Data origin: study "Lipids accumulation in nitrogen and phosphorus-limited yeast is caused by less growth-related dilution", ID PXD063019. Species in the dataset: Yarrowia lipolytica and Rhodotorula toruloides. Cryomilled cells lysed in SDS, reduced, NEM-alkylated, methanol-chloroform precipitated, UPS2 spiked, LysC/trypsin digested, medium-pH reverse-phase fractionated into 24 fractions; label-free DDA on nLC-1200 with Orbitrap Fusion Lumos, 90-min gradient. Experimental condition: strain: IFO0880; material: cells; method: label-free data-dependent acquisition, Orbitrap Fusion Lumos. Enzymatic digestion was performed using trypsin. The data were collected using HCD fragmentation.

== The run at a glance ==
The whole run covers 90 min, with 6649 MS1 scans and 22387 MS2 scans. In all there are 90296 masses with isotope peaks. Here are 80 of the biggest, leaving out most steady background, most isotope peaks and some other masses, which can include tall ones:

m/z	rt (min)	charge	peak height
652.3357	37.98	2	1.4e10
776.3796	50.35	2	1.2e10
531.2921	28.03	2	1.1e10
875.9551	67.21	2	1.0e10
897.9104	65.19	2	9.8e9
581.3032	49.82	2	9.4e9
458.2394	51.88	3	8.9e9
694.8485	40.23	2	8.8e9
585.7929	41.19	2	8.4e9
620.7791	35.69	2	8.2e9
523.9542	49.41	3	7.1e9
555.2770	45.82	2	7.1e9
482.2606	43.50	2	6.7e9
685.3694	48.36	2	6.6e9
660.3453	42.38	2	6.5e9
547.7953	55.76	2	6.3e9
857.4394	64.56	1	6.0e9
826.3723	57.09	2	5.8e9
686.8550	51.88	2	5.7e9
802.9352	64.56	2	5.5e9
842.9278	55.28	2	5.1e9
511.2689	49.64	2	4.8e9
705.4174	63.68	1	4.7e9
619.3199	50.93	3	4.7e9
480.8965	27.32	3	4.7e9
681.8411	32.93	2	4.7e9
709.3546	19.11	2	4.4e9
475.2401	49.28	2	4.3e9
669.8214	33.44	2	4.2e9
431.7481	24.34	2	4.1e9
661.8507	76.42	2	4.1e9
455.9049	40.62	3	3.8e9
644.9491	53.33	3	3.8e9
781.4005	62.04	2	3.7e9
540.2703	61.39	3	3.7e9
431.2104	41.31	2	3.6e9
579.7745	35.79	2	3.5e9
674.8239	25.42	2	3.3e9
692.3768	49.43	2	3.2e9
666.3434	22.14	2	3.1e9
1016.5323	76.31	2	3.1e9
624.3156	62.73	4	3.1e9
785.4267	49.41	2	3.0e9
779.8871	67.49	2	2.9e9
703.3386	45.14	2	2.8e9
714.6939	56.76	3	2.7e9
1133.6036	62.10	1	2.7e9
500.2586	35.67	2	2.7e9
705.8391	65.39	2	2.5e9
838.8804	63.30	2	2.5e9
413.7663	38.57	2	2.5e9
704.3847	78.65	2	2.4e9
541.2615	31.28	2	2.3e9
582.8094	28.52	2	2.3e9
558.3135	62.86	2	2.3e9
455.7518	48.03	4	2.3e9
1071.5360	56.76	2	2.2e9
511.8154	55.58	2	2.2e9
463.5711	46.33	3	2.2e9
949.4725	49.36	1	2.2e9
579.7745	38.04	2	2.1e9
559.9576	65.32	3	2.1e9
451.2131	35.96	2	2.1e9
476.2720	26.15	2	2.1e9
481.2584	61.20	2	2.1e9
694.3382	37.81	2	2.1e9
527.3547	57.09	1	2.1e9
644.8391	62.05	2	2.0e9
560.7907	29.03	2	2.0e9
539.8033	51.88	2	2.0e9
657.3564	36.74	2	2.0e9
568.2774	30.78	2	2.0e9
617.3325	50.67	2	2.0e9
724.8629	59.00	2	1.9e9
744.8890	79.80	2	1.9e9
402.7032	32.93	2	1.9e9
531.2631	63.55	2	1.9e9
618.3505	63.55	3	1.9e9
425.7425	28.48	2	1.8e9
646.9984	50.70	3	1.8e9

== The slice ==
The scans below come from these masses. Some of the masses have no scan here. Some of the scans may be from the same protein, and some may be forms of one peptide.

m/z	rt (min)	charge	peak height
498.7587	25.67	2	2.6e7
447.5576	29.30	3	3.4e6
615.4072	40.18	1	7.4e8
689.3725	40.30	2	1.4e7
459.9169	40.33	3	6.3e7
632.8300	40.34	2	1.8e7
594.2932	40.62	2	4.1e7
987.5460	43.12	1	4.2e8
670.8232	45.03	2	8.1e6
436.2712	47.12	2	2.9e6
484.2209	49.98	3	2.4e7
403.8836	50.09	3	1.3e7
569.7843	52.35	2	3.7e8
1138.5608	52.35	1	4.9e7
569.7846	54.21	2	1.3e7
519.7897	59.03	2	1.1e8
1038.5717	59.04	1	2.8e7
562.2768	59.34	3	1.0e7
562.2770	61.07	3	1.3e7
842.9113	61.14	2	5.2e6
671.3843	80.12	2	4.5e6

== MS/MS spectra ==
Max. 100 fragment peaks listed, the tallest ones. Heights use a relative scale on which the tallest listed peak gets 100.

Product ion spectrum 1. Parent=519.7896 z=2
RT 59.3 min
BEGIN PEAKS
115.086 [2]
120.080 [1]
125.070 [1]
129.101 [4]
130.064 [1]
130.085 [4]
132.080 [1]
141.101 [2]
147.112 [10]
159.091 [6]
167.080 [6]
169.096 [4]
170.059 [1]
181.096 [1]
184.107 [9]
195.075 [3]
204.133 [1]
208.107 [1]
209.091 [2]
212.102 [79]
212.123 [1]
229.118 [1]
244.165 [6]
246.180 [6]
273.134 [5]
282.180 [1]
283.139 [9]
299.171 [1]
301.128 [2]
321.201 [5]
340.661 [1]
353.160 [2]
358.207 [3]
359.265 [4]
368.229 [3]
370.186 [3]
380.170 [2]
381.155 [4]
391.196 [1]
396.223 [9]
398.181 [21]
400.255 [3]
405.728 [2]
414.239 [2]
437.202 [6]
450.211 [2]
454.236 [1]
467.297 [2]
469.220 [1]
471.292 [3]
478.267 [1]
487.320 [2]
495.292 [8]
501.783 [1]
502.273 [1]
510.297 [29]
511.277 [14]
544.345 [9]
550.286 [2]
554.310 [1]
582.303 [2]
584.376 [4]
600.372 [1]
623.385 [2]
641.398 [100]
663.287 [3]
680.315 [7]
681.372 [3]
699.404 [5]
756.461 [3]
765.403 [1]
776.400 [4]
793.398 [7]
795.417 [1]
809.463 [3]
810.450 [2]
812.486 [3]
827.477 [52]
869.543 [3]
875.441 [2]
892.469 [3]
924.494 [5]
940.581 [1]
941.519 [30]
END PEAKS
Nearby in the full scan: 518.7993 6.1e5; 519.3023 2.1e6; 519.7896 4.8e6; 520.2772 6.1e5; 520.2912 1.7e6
Assignment: PNWPGQIVK
Match confidence: 99%
Lower-ranked matches: none close
Identified fragments:
641.398  y6
212.102  b2
827.477  y7
941.519  y8
398.181  b3
511.277  precursor-NH3++
147.112  y1
184.107  a2
544.345  y5
283.139  internal PGQ
396.223  internal PGQI
495.292  internal PGQIV
680.315  b6
793.398  b7
246.180  y2
159.091  Imm-W
244.165  y4++
321.201  y6++
924.494  y8-NH3
273.134  internal NW-CO
129.101  y1-H2O
381.155  b3-NH3
359.265  y3
130.085  y1-NH3
195.075  b2-NH3
370.186  a3
892.469  b8
663.287  b6-NH3
301.128  internal NW
810.450  y7-NH3
405.728  y7-NH3++
875.441  b8-NH3
487.320  y4
414.239  y7++
380.170  b3-H2O
469.220  internal WPGQ
299.171  internal GQI
765.403  a7

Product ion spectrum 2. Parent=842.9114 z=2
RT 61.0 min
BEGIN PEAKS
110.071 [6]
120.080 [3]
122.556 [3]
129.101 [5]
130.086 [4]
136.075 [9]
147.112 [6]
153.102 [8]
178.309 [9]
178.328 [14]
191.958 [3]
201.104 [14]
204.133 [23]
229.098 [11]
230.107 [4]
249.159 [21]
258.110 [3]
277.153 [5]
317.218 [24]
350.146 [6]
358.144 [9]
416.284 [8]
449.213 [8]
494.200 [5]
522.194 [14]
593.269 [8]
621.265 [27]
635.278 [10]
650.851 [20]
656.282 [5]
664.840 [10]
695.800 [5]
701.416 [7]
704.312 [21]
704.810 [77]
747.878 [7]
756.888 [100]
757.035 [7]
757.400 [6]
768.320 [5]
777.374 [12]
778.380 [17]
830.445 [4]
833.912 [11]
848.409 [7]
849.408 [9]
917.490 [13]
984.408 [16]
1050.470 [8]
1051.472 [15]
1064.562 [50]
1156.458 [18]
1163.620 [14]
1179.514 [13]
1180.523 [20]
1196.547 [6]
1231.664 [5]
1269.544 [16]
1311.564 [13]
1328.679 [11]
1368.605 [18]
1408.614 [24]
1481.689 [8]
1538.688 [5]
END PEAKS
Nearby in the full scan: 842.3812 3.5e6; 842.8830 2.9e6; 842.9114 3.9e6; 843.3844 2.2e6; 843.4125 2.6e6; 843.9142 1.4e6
Assignment: GDPN[Deamidated]HVFSEGDIVLGK
Match confidence: 95%
Lower-ranked matches: none close
Identified fragments:
756.888  y14++
1064.562  y10
621.265  b6
317.218  y3
204.133  y2
650.851  y12++
1156.458  b11
1368.605  b13
1269.544  b12
984.408  b9
522.194  b5
1163.620  y11
917.490  y9
833.912  precursor-H2O++
635.278  b12++
449.213  internal PN[Deamidated]HV
1481.689  b14
593.269  a6
416.284  y4
701.416  y7
747.878  y14-H2O++
350.146  internal PN[Deamidated]H
147.112  y1
110.071  Imm-H
768.320  b7
494.200  a5
1538.688  b15
129.101  y1-H2O
130.086  y1-NH3
830.445  y8
120.080  Imm-F

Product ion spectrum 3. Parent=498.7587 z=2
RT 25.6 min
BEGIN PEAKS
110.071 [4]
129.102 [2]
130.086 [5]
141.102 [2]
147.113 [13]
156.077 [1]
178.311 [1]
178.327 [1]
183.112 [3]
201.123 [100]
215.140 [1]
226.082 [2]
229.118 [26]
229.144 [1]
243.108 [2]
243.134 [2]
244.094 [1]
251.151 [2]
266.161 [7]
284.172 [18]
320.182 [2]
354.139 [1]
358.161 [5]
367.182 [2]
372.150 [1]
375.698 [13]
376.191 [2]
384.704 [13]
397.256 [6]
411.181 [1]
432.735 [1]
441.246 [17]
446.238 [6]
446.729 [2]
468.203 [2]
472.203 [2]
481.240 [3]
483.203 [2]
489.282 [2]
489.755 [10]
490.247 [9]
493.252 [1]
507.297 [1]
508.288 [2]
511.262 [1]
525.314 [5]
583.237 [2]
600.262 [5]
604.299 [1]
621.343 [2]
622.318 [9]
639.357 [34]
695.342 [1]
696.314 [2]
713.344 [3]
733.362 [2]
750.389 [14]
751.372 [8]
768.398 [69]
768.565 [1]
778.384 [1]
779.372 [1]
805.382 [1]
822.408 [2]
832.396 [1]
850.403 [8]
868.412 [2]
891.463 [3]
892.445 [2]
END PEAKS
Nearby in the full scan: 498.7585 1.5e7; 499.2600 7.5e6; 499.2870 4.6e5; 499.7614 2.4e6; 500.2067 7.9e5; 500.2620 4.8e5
Assignment: DLENQLHK
Match confidence: 99%
Lower-ranked matches: none close
Identified fragments:
201.123  a2
768.398  y6
639.357  y5
229.118  b2
284.172  y2
441.246  y7++
750.389  y6-H2O
147.113  y1
375.698  y6-H2O++
384.704  y6++
489.755  precursor-H2O++
490.247  precursor-NH3++
850.403  b7
751.372  y6-NH3
266.161  y2-H2O
397.256  y3
130.086  y1-NH3
358.161  b3
600.262  b5
525.314  y4
110.071  Imm-H
713.344  b6
508.288  y4-NH3
822.408  a7
129.102  y1-H2O
696.314  b6-NH3
251.151  internal LH
243.108  internal NQ
243.134  internal LE
583.237  b5-NH3
320.182  y5++
376.191  y6-NH3++
472.203  b4
226.082  internal EN-H2O
215.140  internal LE-CO
244.094  internal EN
372.150  internal ENQ
493.252  internal NQLH
832.396  b7-H2O
354.139  internal ENQ-H2O
432.735  y7-NH3++
695.342  b6-H2O

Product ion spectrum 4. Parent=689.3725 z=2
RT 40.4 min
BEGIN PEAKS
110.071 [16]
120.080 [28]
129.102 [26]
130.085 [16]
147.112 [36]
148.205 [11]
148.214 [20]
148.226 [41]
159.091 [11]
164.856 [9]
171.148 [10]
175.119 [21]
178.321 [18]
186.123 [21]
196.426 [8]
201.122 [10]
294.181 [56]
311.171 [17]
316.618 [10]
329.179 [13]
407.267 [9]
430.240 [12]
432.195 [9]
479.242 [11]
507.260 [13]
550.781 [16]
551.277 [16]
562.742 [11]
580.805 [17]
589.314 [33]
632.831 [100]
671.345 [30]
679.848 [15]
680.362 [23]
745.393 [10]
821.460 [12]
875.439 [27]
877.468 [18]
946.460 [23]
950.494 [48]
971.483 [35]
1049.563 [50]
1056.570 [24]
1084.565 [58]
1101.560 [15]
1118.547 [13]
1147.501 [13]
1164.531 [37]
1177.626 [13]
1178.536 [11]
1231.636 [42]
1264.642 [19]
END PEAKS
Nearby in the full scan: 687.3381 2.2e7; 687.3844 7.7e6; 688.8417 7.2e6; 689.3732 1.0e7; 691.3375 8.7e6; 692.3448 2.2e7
Assignment: ISQVEEREIFK
Match confidence: 99%
Lower-ranked matches: none close
Identified fragments:
632.831  y10++
1084.565  b9
294.181  y2
1049.563  y8
950.494  y7
1231.636  b10
147.112  y1
971.483  b8
589.314  y9++
120.080  Imm-F
129.102  y1-H2O
1056.570  a9
680.362  precursor-H2O++
1264.642  y10
311.171  b3-H2O
580.805  y9-NH3++
130.085  y1-NH3
1177.626  y9
329.179  b3
821.460  y6
201.122  b2
407.267  y3

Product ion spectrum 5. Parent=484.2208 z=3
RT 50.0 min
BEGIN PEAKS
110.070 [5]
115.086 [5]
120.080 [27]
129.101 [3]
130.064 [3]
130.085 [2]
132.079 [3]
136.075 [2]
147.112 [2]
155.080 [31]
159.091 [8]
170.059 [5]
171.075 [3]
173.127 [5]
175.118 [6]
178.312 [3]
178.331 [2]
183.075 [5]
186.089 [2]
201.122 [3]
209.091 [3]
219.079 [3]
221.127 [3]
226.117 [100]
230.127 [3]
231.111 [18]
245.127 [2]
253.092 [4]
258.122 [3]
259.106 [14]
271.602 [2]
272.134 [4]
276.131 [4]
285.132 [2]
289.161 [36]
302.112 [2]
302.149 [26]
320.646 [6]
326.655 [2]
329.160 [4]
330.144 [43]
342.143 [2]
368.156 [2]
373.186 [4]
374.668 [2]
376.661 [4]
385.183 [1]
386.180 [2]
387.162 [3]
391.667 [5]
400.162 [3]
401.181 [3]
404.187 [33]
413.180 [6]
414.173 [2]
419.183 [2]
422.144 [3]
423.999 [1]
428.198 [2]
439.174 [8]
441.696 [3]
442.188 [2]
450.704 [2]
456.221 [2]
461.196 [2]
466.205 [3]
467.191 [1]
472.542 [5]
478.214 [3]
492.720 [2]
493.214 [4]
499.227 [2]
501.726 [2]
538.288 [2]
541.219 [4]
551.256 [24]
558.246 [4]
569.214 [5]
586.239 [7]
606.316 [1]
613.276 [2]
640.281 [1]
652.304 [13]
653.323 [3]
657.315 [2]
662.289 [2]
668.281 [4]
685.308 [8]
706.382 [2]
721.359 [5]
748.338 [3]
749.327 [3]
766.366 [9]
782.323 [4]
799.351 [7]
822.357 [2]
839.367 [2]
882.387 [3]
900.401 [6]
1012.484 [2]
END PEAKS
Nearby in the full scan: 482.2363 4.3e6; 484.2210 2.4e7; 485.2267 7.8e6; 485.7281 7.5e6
Assignment: WDHFVNTFDNR
Match confidence: 99%
Lower-ranked matches: none close
Identified fragments:
289.161  y2
404.187  y3
120.080  Imm-F
551.256  y4
652.304  y5
159.091  Imm-W
685.308  b5
439.174  b3
586.239  b4
799.351  b6
900.401  b7
175.118  y1
391.667  b6-NH3++
110.070  Imm-H
276.131  y4++
272.134  y2-NH3
782.323  b6-NH3
558.246  a4
748.338  y6-H2O
882.387  b7-H2O
749.327  y6-NH3
441.696  b7-H2O++
400.162  internal DHF
387.162  y3-NH3
478.214  precursor-H2O+++
657.315  a5
442.188  b7-NH3++
386.180  y3-H2O
499.227  internal DHFV
1012.484  y8
450.704  b7++
302.112  b2
326.655  y5++
374.668  y6-H2O++

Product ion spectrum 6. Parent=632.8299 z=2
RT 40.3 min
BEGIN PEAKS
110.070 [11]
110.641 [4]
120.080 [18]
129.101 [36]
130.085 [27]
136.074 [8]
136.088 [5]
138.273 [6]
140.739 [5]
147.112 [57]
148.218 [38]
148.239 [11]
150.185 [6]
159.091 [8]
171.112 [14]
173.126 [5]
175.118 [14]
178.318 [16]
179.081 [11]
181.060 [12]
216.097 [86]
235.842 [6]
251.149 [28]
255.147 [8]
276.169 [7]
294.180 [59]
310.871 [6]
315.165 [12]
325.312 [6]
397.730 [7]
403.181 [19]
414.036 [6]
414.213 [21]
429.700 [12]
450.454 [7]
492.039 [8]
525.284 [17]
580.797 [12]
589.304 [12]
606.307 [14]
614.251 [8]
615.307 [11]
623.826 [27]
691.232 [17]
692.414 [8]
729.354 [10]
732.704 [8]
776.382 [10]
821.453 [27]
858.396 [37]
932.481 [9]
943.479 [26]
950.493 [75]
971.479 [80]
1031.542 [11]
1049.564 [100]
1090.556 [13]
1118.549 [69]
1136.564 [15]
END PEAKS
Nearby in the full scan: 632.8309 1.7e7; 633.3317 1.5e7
Compared with scan 4, this peptide measures about 113.09 Da lighter. Shared peaks include that scan's y1, y2, y6, y7, y8 and y9++. Moved by the same mass: that scan's b3 to 216.097 (b2 here), b8 to 858.396 (b7 here), b9 to 971.479 (b8 here), b10 to 1118.549 (b9 here).
Assignment: SQVEEREIFK
Match confidence: 99%
Lower-ranked matches: none close
Identified fragments:
1049.564  y8
216.097  b2
971.479  b8
950.493  y7
1118.549  b9
294.180  y2
147.112  y1
858.396  b7
129.101  y1-H2O
623.826  precursor-H2O++
130.085  y1-NH3
821.453  y6
943.479  a8
120.080  Imm-F
525.284  y8++
1090.556  a9
589.304  y9++
429.700  b7++
580.797  y9-NH3++
315.165  b3
1031.542  y8-H2O
729.354  b6
932.481  y7-H2O
692.414  y5
276.169  y2-H2O

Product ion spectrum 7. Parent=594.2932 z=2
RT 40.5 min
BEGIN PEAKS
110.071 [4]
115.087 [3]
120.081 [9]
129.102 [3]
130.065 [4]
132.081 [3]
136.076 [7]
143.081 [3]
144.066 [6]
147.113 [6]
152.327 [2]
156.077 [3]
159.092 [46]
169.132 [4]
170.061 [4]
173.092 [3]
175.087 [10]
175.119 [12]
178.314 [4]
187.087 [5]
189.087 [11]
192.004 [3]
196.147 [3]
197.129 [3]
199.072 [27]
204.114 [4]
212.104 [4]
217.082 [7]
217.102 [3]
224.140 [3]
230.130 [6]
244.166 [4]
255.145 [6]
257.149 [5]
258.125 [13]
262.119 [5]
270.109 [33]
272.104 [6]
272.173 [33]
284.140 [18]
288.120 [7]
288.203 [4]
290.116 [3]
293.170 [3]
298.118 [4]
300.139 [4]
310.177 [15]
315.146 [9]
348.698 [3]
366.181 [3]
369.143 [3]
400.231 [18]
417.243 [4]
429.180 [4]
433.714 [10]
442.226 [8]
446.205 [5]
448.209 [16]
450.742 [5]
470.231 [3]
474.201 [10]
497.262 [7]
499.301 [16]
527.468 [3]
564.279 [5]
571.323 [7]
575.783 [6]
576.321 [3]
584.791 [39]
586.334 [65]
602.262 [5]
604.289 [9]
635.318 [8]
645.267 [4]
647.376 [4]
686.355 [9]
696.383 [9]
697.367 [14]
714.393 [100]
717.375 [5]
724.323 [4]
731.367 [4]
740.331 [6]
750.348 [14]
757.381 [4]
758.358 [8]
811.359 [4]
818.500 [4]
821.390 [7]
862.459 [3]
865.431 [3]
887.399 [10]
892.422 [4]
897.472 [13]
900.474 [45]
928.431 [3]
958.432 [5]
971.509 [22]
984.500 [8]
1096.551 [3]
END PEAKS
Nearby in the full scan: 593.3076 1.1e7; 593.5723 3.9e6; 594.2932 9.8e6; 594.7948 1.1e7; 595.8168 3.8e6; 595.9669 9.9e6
Assignment: DTAWQSVQPR
Match confidence: 99%
Lower-ranked matches: none close
Identified fragments:
714.393  y6
586.334  y5
159.092  Imm-W
900.474  y7
270.109  b3-H2O
272.173  y2
199.072  b2-H2O
971.509  y8
400.231  y3
499.301  y4
697.367  y6-NH3
258.125  internal AW
175.119  y1
189.087  a2
474.201  b4
315.146  internal WQ
696.383  y6-H2O
442.226  y7-NH3++
217.082  b2
288.120  b3
230.130  internal AW-CO
255.145  y2-NH3
446.205  a4
450.742  y7++
602.262  b5
173.092  internal TA
348.698  y6-H2O++

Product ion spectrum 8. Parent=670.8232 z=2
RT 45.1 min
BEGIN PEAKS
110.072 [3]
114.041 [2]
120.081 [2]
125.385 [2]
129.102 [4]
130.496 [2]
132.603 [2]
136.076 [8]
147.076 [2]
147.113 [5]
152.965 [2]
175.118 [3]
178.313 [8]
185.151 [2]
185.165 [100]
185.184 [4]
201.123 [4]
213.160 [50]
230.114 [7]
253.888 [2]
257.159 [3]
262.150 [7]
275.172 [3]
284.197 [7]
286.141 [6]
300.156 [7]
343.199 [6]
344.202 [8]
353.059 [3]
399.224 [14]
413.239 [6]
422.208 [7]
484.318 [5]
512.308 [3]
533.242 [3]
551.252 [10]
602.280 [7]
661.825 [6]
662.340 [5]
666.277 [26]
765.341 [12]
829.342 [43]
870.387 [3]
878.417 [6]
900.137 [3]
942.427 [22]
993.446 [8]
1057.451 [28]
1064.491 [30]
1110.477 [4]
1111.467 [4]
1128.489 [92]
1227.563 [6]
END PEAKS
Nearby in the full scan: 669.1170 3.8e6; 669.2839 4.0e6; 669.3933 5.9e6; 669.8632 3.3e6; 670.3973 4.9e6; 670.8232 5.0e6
Assignment: LVADLYDEM[Oxidation]QK
Match confidence: 99%
Lower-ranked matches: none close
Identified fragments:
185.165  a2
1128.489  y9
213.160  b2
829.342  y6
1064.491  y9-CH4SO
1057.451  y8
666.277  y5
942.427  y7
399.224  b4
765.341  y6-CH4SO
551.252  y4
136.076  Imm-Y
422.208  y3
300.156  internal ADL
602.280  y5-CH4SO
284.197  b3
1227.563  y10
661.825  precursor-H2O++
286.141  internal VAD
147.113  y1
129.102  y1-H2O
1110.477  y9-H2O
1111.467  y9-NH3
512.308  b5
533.242  y4-H2O
275.172  y2
257.159  y2-H2O

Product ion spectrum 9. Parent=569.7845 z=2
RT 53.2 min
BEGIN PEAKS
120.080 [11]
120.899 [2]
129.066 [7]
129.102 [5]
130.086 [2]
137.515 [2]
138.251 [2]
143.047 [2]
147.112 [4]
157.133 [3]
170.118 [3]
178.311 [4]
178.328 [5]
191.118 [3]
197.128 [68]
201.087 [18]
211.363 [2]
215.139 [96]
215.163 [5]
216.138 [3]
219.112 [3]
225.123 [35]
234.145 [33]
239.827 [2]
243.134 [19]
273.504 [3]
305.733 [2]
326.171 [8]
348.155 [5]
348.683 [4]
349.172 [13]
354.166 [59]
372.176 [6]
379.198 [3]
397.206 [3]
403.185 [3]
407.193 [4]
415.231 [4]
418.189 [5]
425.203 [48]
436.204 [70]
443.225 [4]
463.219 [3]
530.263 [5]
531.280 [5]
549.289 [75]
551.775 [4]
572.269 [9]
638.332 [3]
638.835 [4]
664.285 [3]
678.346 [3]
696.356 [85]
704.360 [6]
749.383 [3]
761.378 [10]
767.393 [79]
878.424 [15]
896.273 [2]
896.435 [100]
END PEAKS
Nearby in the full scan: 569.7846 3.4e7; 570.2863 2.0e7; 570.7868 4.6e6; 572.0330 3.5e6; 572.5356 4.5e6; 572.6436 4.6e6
Assignment: EIEAFLSDSK
Match confidence: 99%
Lower-ranked matches: none close
Identified fragments:
896.435  y8
215.139  a2
696.356  y6
767.393  y7
549.289  y5
436.204  y4
354.166  b3-H2O
425.203  b4-H2O
225.123  b2-H2O
234.145  y2
243.134  b2
201.087  internal EA
878.424  y8-H2O
349.172  y3
120.080  Imm-F
572.269  b5-H2O
372.176  b3
129.102  y1-H2O
531.280  y5-H2O
418.189  y4-H2O
348.155  internal EAF
147.112  y1
348.683  y6++
191.118  internal AF-CO
678.346  y6-H2O
403.185  internal LSDS
463.219  internal FLSD
749.383  y7-H2O
219.112  internal AF
130.086  y1-NH3

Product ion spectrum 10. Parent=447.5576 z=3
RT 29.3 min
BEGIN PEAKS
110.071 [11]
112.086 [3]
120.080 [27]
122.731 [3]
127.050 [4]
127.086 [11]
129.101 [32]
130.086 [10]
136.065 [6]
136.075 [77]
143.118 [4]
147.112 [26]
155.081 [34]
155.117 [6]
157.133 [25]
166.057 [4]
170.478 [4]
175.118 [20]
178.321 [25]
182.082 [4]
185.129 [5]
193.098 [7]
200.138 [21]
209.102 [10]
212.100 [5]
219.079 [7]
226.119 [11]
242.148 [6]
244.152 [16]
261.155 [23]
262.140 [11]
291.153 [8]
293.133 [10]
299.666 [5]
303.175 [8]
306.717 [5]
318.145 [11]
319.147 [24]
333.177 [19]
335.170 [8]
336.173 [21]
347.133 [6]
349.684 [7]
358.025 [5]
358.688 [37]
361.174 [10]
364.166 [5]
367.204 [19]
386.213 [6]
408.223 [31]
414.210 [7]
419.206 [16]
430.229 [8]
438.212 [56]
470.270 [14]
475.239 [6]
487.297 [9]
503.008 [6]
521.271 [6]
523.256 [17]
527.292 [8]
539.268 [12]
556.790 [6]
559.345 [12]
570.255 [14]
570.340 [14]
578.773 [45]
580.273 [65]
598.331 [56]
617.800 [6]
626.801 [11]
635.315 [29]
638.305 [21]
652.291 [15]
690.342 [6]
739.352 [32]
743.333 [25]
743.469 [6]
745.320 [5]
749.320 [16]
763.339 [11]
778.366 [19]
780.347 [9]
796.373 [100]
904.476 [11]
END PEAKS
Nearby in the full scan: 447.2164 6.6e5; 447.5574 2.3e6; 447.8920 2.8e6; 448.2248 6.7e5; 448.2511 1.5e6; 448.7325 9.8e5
Assignment: ALREQYGDFNK
Match confidence: 99%
Lower-ranked matches: none close
Identified fragments:
136.075  Imm-Y
580.273  y5
598.331  b5
578.773  y9++
129.101  y1-H2O
408.223  y3
635.315  y10++
120.080  Imm-F
147.112  y1
157.133  a2
743.333  y6
261.155  y2
523.256  y4
570.255  y9-NH3++
470.270  b4
626.801  y10-NH3++
130.086  y1-NH3
527.292  internal LREQ
291.153  b5-NH3++
414.210  internal REQ
299.666  b5++
185.129  b2
112.086  Imm-R-NH3

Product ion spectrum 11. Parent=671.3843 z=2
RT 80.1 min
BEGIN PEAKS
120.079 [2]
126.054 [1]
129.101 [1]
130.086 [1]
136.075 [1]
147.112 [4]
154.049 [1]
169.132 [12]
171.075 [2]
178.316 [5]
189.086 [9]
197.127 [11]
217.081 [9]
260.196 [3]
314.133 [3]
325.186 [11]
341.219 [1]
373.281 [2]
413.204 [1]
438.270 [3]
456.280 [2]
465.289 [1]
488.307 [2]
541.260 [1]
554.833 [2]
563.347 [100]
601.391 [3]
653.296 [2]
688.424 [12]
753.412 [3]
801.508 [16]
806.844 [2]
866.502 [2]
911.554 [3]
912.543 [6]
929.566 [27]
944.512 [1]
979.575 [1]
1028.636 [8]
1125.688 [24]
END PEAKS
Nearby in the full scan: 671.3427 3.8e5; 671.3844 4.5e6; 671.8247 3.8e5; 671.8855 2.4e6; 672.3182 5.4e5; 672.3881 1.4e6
Assignment: SEPVQLSLDILK
Match confidence: 99%
Lower-ranked matches: none close
Identified fragments:
563.347  y10++
929.566  y8
1125.688  y10
801.508  y7
169.132  internal PV-CO
688.424  y6
325.186  internal PVQ
197.127  internal PV
189.086  a2
217.081  b2
1028.636  y9
912.543  y8-NH3
147.112  y1
260.196  y2
314.133  b3
438.270  internal PVQL
911.554  y8-H2O
601.391  y5
554.833  y10-NH3++
456.280  y8-H2O++
488.307  y4
373.281  y3
465.289  y8++
341.219  internal VQL
129.101  y1-H2O
413.204  b4
130.086  y1-NH3
541.260  b5

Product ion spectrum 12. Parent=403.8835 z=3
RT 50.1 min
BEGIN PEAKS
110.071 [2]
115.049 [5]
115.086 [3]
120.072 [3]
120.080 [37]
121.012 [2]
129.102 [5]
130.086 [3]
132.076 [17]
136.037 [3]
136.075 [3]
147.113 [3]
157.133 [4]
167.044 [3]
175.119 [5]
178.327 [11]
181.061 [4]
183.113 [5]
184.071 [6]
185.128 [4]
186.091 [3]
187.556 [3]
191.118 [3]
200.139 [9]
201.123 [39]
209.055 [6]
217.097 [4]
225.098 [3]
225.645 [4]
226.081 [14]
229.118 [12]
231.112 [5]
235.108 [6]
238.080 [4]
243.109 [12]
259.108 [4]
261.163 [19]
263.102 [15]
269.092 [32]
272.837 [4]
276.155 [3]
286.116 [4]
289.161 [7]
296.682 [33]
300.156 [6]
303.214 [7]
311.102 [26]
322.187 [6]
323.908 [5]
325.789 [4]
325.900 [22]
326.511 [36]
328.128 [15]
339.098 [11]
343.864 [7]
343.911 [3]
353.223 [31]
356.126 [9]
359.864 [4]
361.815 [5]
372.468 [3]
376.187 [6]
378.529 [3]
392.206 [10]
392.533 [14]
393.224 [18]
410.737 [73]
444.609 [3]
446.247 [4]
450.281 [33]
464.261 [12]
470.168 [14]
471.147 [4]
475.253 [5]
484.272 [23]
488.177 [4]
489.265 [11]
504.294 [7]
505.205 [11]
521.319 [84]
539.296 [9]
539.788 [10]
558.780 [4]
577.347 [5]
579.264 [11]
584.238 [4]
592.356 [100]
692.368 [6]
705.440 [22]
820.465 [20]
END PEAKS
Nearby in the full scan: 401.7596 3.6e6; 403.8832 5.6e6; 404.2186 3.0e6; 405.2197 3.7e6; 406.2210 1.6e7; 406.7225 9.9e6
Assignment: NQFDLAAFRK
Match confidence: 99%
Lower-ranked matches: none close
Identified fragments:
592.356  y5
521.319  y4
410.737  y7++
201.123  internal DL-CO
120.080  Imm-F
450.281  y3
296.682  y5++
353.223  y6++
484.272  y8++
705.440  y6
820.465  y7
261.163  y4++
263.102  internal FD
226.081  b2-NH3
229.118  internal DL
243.109  b2
505.205  b4
539.788  y9-NH3++
539.296  y9-H2O++
303.214  y2
504.294  y4-NH3
300.156  internal DLA
376.187  internal FDL
235.108  internal FD-CO
129.102  y1-H2O
225.645  y3++
185.128  internal LA
488.177  b4-NH3
157.133  internal LA-CO
147.113  y1
225.098  b2-H2O
130.086  y1-NH3

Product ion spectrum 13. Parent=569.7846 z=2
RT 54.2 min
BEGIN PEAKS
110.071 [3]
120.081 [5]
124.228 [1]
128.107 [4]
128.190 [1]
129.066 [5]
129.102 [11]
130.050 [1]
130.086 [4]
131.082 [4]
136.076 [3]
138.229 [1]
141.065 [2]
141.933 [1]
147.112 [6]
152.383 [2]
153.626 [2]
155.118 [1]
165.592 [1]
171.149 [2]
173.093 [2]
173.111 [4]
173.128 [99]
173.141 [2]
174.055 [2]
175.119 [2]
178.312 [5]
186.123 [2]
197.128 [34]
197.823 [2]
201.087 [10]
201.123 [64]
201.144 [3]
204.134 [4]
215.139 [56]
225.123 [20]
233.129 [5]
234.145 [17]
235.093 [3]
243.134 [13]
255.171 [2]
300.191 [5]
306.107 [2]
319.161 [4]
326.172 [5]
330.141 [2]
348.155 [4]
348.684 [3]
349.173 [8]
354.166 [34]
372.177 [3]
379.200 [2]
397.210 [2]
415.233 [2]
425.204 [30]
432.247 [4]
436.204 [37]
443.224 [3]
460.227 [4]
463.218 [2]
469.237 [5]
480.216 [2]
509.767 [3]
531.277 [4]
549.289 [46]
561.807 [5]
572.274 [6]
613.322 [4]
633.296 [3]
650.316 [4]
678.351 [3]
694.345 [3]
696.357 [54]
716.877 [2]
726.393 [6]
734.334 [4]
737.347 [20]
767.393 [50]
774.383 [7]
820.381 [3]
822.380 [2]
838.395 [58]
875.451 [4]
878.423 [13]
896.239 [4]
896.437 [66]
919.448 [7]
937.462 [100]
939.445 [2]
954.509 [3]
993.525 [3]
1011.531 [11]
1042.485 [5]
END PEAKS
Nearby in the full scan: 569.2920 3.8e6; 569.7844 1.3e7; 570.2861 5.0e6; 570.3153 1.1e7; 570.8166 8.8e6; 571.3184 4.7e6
The same precursor as scan 9. Recurring here: scan 9's y2, y3, y4, y5, y6, y6++, y7 and y8.
Assignment: EIEAFLSDSK
Match confidence: 99%
Lower-ranked matches: none close
Identified fragments:
173.128  internal LS-CO
896.437  y8
201.123  internal LS
215.139  a2
696.357  y6
767.393  y7
549.289  y5
436.204  y4
354.166  b3-H2O
425.204  b4-H2O
225.123  b2-H2O
234.145  y2
243.134  b2
878.423  y8-H2O
129.102  y1-H2O
201.087  internal EA
349.173  y3
572.274  b5-H2O
147.112  y1
120.081  Imm-F
348.155  internal EAF
531.277  y5-H2O
130.086  y1-NH3
678.351  y6-H2O
372.177  b3
348.684  y6++
463.218  internal FLSD
173.093  internal EA-CO

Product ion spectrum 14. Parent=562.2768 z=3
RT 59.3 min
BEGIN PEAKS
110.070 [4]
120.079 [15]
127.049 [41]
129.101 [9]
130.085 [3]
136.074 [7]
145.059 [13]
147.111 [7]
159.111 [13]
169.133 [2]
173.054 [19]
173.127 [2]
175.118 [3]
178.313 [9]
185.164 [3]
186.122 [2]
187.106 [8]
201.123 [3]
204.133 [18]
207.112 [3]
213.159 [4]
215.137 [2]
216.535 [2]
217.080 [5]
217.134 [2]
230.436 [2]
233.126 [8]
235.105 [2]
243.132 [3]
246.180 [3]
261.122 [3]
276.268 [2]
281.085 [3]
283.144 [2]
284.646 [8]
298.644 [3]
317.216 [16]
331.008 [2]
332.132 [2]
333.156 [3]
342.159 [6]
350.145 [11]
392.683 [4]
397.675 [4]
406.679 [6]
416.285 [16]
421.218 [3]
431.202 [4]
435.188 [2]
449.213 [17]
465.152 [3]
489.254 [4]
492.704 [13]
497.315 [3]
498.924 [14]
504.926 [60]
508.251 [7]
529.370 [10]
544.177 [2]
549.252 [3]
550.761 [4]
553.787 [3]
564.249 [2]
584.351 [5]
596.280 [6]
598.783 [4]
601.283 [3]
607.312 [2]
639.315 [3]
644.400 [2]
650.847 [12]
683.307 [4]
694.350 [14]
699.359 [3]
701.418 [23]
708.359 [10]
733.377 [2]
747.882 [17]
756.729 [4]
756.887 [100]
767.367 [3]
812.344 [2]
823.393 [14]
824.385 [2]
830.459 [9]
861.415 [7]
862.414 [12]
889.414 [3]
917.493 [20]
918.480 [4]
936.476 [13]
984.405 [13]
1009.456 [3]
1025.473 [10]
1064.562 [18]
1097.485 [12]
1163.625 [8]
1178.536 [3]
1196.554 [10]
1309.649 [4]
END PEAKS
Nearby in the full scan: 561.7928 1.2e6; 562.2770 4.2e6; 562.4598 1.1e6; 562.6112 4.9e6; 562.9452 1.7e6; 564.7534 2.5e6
Same neutral mass as scan 2, in a different charge state, but 2 min earlier. The peaks in common include that scan's y4, y7, y8, y9, y10, y11, y12++ and y14++.
Assignment: GDPN[Deamidated]HVFSEGDIVLGK
Match confidence: 99%
Lower-ranked matches: none close
Identified fragments:
756.887  y14++
504.926  y14+++
701.418  y7
917.493  y9
173.054  b2
1064.562  y10
204.133  y2
449.213  internal PN[Deamidated]HV
747.882  y14-H2O++
317.216  y3
416.285  y4
120.079  Imm-F
145.059  a2
159.111  y3++
984.405  b9
492.704  b9++
650.847  y12++
350.145  internal PN[Deamidated]H
529.370  y5
708.359  y13++
129.101  y1-H2O
830.459  y8
187.106  y2-NH3
1163.625  y11
147.111  y1
596.280  internal PN[Deamidated]HVF
217.080  internal SE
213.159  internal IV
110.070  Imm-H
207.112  internal FS-CO
185.164  internal IV-CO
699.359  y13-H2O++
130.085  y1-NH3
186.122  y2-H2O
235.105  internal FS
644.400  y6

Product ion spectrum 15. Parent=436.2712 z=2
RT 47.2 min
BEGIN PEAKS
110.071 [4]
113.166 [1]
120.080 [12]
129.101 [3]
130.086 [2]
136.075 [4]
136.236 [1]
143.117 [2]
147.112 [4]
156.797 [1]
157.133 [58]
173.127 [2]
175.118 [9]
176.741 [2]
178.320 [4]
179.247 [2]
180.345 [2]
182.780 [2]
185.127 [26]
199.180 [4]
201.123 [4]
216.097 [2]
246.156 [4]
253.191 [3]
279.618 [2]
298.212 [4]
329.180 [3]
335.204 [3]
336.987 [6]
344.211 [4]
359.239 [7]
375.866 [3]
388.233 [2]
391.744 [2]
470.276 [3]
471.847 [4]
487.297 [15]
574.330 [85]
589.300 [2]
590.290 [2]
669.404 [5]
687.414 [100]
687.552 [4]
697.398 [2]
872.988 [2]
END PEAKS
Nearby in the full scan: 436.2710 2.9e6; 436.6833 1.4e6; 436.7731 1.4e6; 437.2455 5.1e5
Assignment: ALLSQIAR
Match confidence: 99%
Lower-ranked matches: none close
Identified fragments:
687.414  y6
574.330  y5
157.133  a2
185.127  b2
487.297  y4
175.118  y1
359.239  y3
669.404  y6-H2O
201.123  internal LS
246.156  y2
344.211  y6++
298.212  b3
470.276  y4-NH3
335.204  y6-H2O++
329.180  internal LSQ
173.127  internal LS-CO
391.744  y7-H2O++
216.097  internal SQ

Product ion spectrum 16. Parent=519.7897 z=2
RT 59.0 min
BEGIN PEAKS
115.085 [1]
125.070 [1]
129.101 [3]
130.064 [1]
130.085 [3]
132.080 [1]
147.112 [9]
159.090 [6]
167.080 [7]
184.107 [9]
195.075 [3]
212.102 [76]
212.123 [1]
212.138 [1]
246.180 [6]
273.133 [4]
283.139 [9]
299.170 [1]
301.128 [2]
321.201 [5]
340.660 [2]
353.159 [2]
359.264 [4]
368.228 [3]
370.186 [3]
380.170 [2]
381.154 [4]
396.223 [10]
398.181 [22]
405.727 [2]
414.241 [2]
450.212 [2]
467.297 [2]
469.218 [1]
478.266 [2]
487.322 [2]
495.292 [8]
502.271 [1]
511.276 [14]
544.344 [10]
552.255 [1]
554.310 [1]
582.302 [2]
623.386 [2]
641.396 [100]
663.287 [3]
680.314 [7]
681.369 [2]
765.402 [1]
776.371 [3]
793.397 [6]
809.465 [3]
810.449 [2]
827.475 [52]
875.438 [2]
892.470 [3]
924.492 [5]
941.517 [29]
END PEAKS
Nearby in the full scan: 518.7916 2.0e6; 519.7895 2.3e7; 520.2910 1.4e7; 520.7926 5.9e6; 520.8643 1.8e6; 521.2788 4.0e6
The same precursor as scan 1 and at about the same time. Shared peaks include that scan's y3, y4, y5, y6, y6++, y7, y7++ and y8.
Assignment: PNWPGQIVK
Match confidence: 99%
Lower-ranked matches: none close
Identified fragments:
641.396  y6
212.102  b2
827.475  y7
941.517  y8
398.181  b3
511.276  precursor-NH3++
396.223  internal PGQI
544.344  y5
184.107  a2
283.139  internal PGQ
147.112  y1
495.292  internal PGQIV
680.314  b6
246.180  y2
793.397  b7
159.090  Imm-W
321.201  y6++
924.492  y8-NH3
273.133  internal NW-CO
381.154  b3-NH3
359.264  y3
130.085  y1-NH3
195.075  b2-NH3
370.186  a3
776.371  b7-NH3
129.101  y1-H2O
892.470  b8
663.287  b6-NH3
301.128  internal NW
810.449  y7-NH3
405.727  y7-NH3++
875.438  b8-NH3
414.241  y7++
380.170  b3-H2O
487.322  y4
765.402  a7
552.255  b5
469.218  internal WPGQ
299.170  internal GQI

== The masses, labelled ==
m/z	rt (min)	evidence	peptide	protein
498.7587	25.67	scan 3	DLENQLHK	Dynein heavy chain, cytoplasmic (A0A0K3CAS4)
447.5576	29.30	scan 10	ALREQYGDFNK	BY PROTMAP: gi|472583837|gb|EMS21461.1| exportin-1 [Rhodosporidium toruloides NP11] gi|647402254|emb|CDR48536.1| RHTO0S18e02212g1_1 [Rhodosporidium toruloides] (A0A0K3CC03)
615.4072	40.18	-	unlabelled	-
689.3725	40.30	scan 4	ISQVEEREIFK	BY PROTMAP: gi|472583837|gb|EMS21461.1| exportin-1 [Rhodosporidium toruloides NP11] gi|647402254|emb|CDR48536.1| RHTO0S18e02212g1_1 [Rhodosporidium toruloides] (A0A0K3CC03)
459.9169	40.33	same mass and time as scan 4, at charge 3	ISQVEEREIFK	BY PROTMAP: gi|472583837|gb|EMS21461.1| exportin-1 [Rhodosporidium toruloides NP11] gi|647402254|emb|CDR48536.1| RHTO0S18e02212g1_1 [Rhodosporidium toruloides] (A0A0K3CC03)
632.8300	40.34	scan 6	SQVEEREIFK	BY PROTMAP: gi|472583837|gb|EMS21461.1| exportin-1 [Rhodosporidium toruloides NP11] gi|647402254|emb|CDR48536.1| RHTO0S18e02212g1_1 [Rhodosporidium toruloides] (A0A0K3CC03)
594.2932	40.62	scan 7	DTAWQSVQPR	Dynein heavy chain, cytoplasmic (A0A0K3CAS4)
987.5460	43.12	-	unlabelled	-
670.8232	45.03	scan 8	LVADLYDEM[Oxidation]QK	BY PROTMAP: gi|472583837|gb|EMS21461.1| exportin-1 [Rhodosporidium toruloides NP11] gi|647402254|emb|CDR48536.1| RHTO0S18e02212g1_1 [Rhodosporidium toruloides] (A0A0K3CC03)
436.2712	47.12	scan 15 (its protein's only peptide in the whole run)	ALLSQIAR	Uncharacterized protein (A0A0K3CH61) (rests on one peptide)
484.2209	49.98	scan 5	WDHFVNTFDNR	Dynein heavy chain, cytoplasmic (A0A0K3CAS4)
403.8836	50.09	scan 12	NQFDLAAFRK	Dynein heavy chain, cytoplasmic (A0A0K3CAS4)
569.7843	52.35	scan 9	EIEAFLSDSK	BY PROTMAP: gi|472586535|gb|EMS24054.1| PWWP domain contaning protein [Rhodosporidium toruloides NP11] gi|647397938|emb|CDR41385.1| RHTO0S06e01376g1_1 [Rhodosporidium toruloides] (A0A0K3C8S0)
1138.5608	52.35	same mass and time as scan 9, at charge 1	EIEAFLSDSK	BY PROTMAP: gi|472586535|gb|EMS24054.1| PWWP domain contaning protein [Rhodosporidium toruloides NP11] gi|647397938|emb|CDR41385.1| RHTO0S06e01376g1_1 [Rhodosporidium toruloides] (A0A0K3C8S0)
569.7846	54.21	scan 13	EIEAFLSDSK	BY PROTMAP: gi|472586535|gb|EMS24054.1| PWWP domain contaning protein [Rhodosporidium toruloides NP11] gi|647397938|emb|CDR41385.1| RHTO0S06e01376g1_1 [Rhodosporidium toruloides] (A0A0K3C8S0)
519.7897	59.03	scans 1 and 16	PNWPGQIVK	BY PROTMAP: gi|472586535|gb|EMS24054.1| PWWP domain contaning protein [Rhodosporidium toruloides NP11] gi|647397938|emb|CDR41385.1| RHTO0S06e01376g1_1 [Rhodosporidium toruloides] (A0A0K3C8S0)
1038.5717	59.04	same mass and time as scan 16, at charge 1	PNWPGQIVK	BY PROTMAP: gi|472586535|gb|EMS24054.1| PWWP domain contaning protein [Rhodosporidium toruloides NP11] gi|647397938|emb|CDR41385.1| RHTO0S06e01376g1_1 [Rhodosporidium toruloides] (A0A0K3C8S0)
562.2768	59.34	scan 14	GDPN[Deamidated]HVFSEGDIVLGK	BY PROTMAP: gi|472586535|gb|EMS24054.1| PWWP domain contaning protein [Rhodosporidium toruloides NP11] gi|647397938|emb|CDR41385.1| RHTO0S06e01376g1_1 [Rhodosporidium toruloides] (A0A0K3C8S0)
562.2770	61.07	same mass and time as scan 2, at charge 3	GDPN[Deamidated]HVFSEGDIVLGK	BY PROTMAP: gi|472586535|gb|EMS24054.1| PWWP domain contaning protein [Rhodosporidium toruloides NP11] gi|647397938|emb|CDR41385.1| RHTO0S06e01376g1_1 [Rhodosporidium toruloides] (A0A0K3C8S0)
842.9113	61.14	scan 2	GDPN[Deamidated]HVFSEGDIVLGK	BY PROTMAP: gi|472586535|gb|EMS24054.1| PWWP domain contaning protein [Rhodosporidium toruloides NP11] gi|647397938|emb|CDR41385.1| RHTO0S06e01376g1_1 [Rhodosporidium toruloides] (A0A0K3C8S0)
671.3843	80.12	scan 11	SEPVQLSLDILK	Dynein heavy chain, cytoplasmic (A0A0K3CAS4)

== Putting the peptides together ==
- Scans 1, 2, 9, 13, 14 and 16: 3 peptides of BY PROTMAP: gi|472586535|gb|EMS24054.1| PWWP domain contaning protein [Rhodosporidium toruloides NP11] gi|647397938|emb|CDR41385.1| RHTO0S06e01376g1_1 [Rhodosporidium toruloides] (FGENESH: predicted gene_2.57, A0A0K3C8S0). These scans cover residues 13-28, 33-41 and 86-95 of its 384 residues.
- Scans 3, 5, 7, 11 and 12: 5 peptides of Dynein heavy chain, cytoplasmic (FGENESH: predicted gene_1.107, A0A0K3CAS4). These scans cover residues 26-35, 326-337, 420-427, 854-864 and 1398-1407 of its 4364 residues.
- Scans 4, 6, 8 and 10: 4 peptides of BY PROTMAP: gi|472583837|gb|EMS21461.1| exportin-1 [Rhodosporidium toruloides NP11] gi|647402254|emb|CDR48536.1| RHTO0S18e02212g1_1 [Rhodosporidium toruloides] (FGENESH: predicted gene_4.45, A0A0K3CC03). These scans cover residues 355-365, 374-384 and 1012-1022 of its 1085 residues.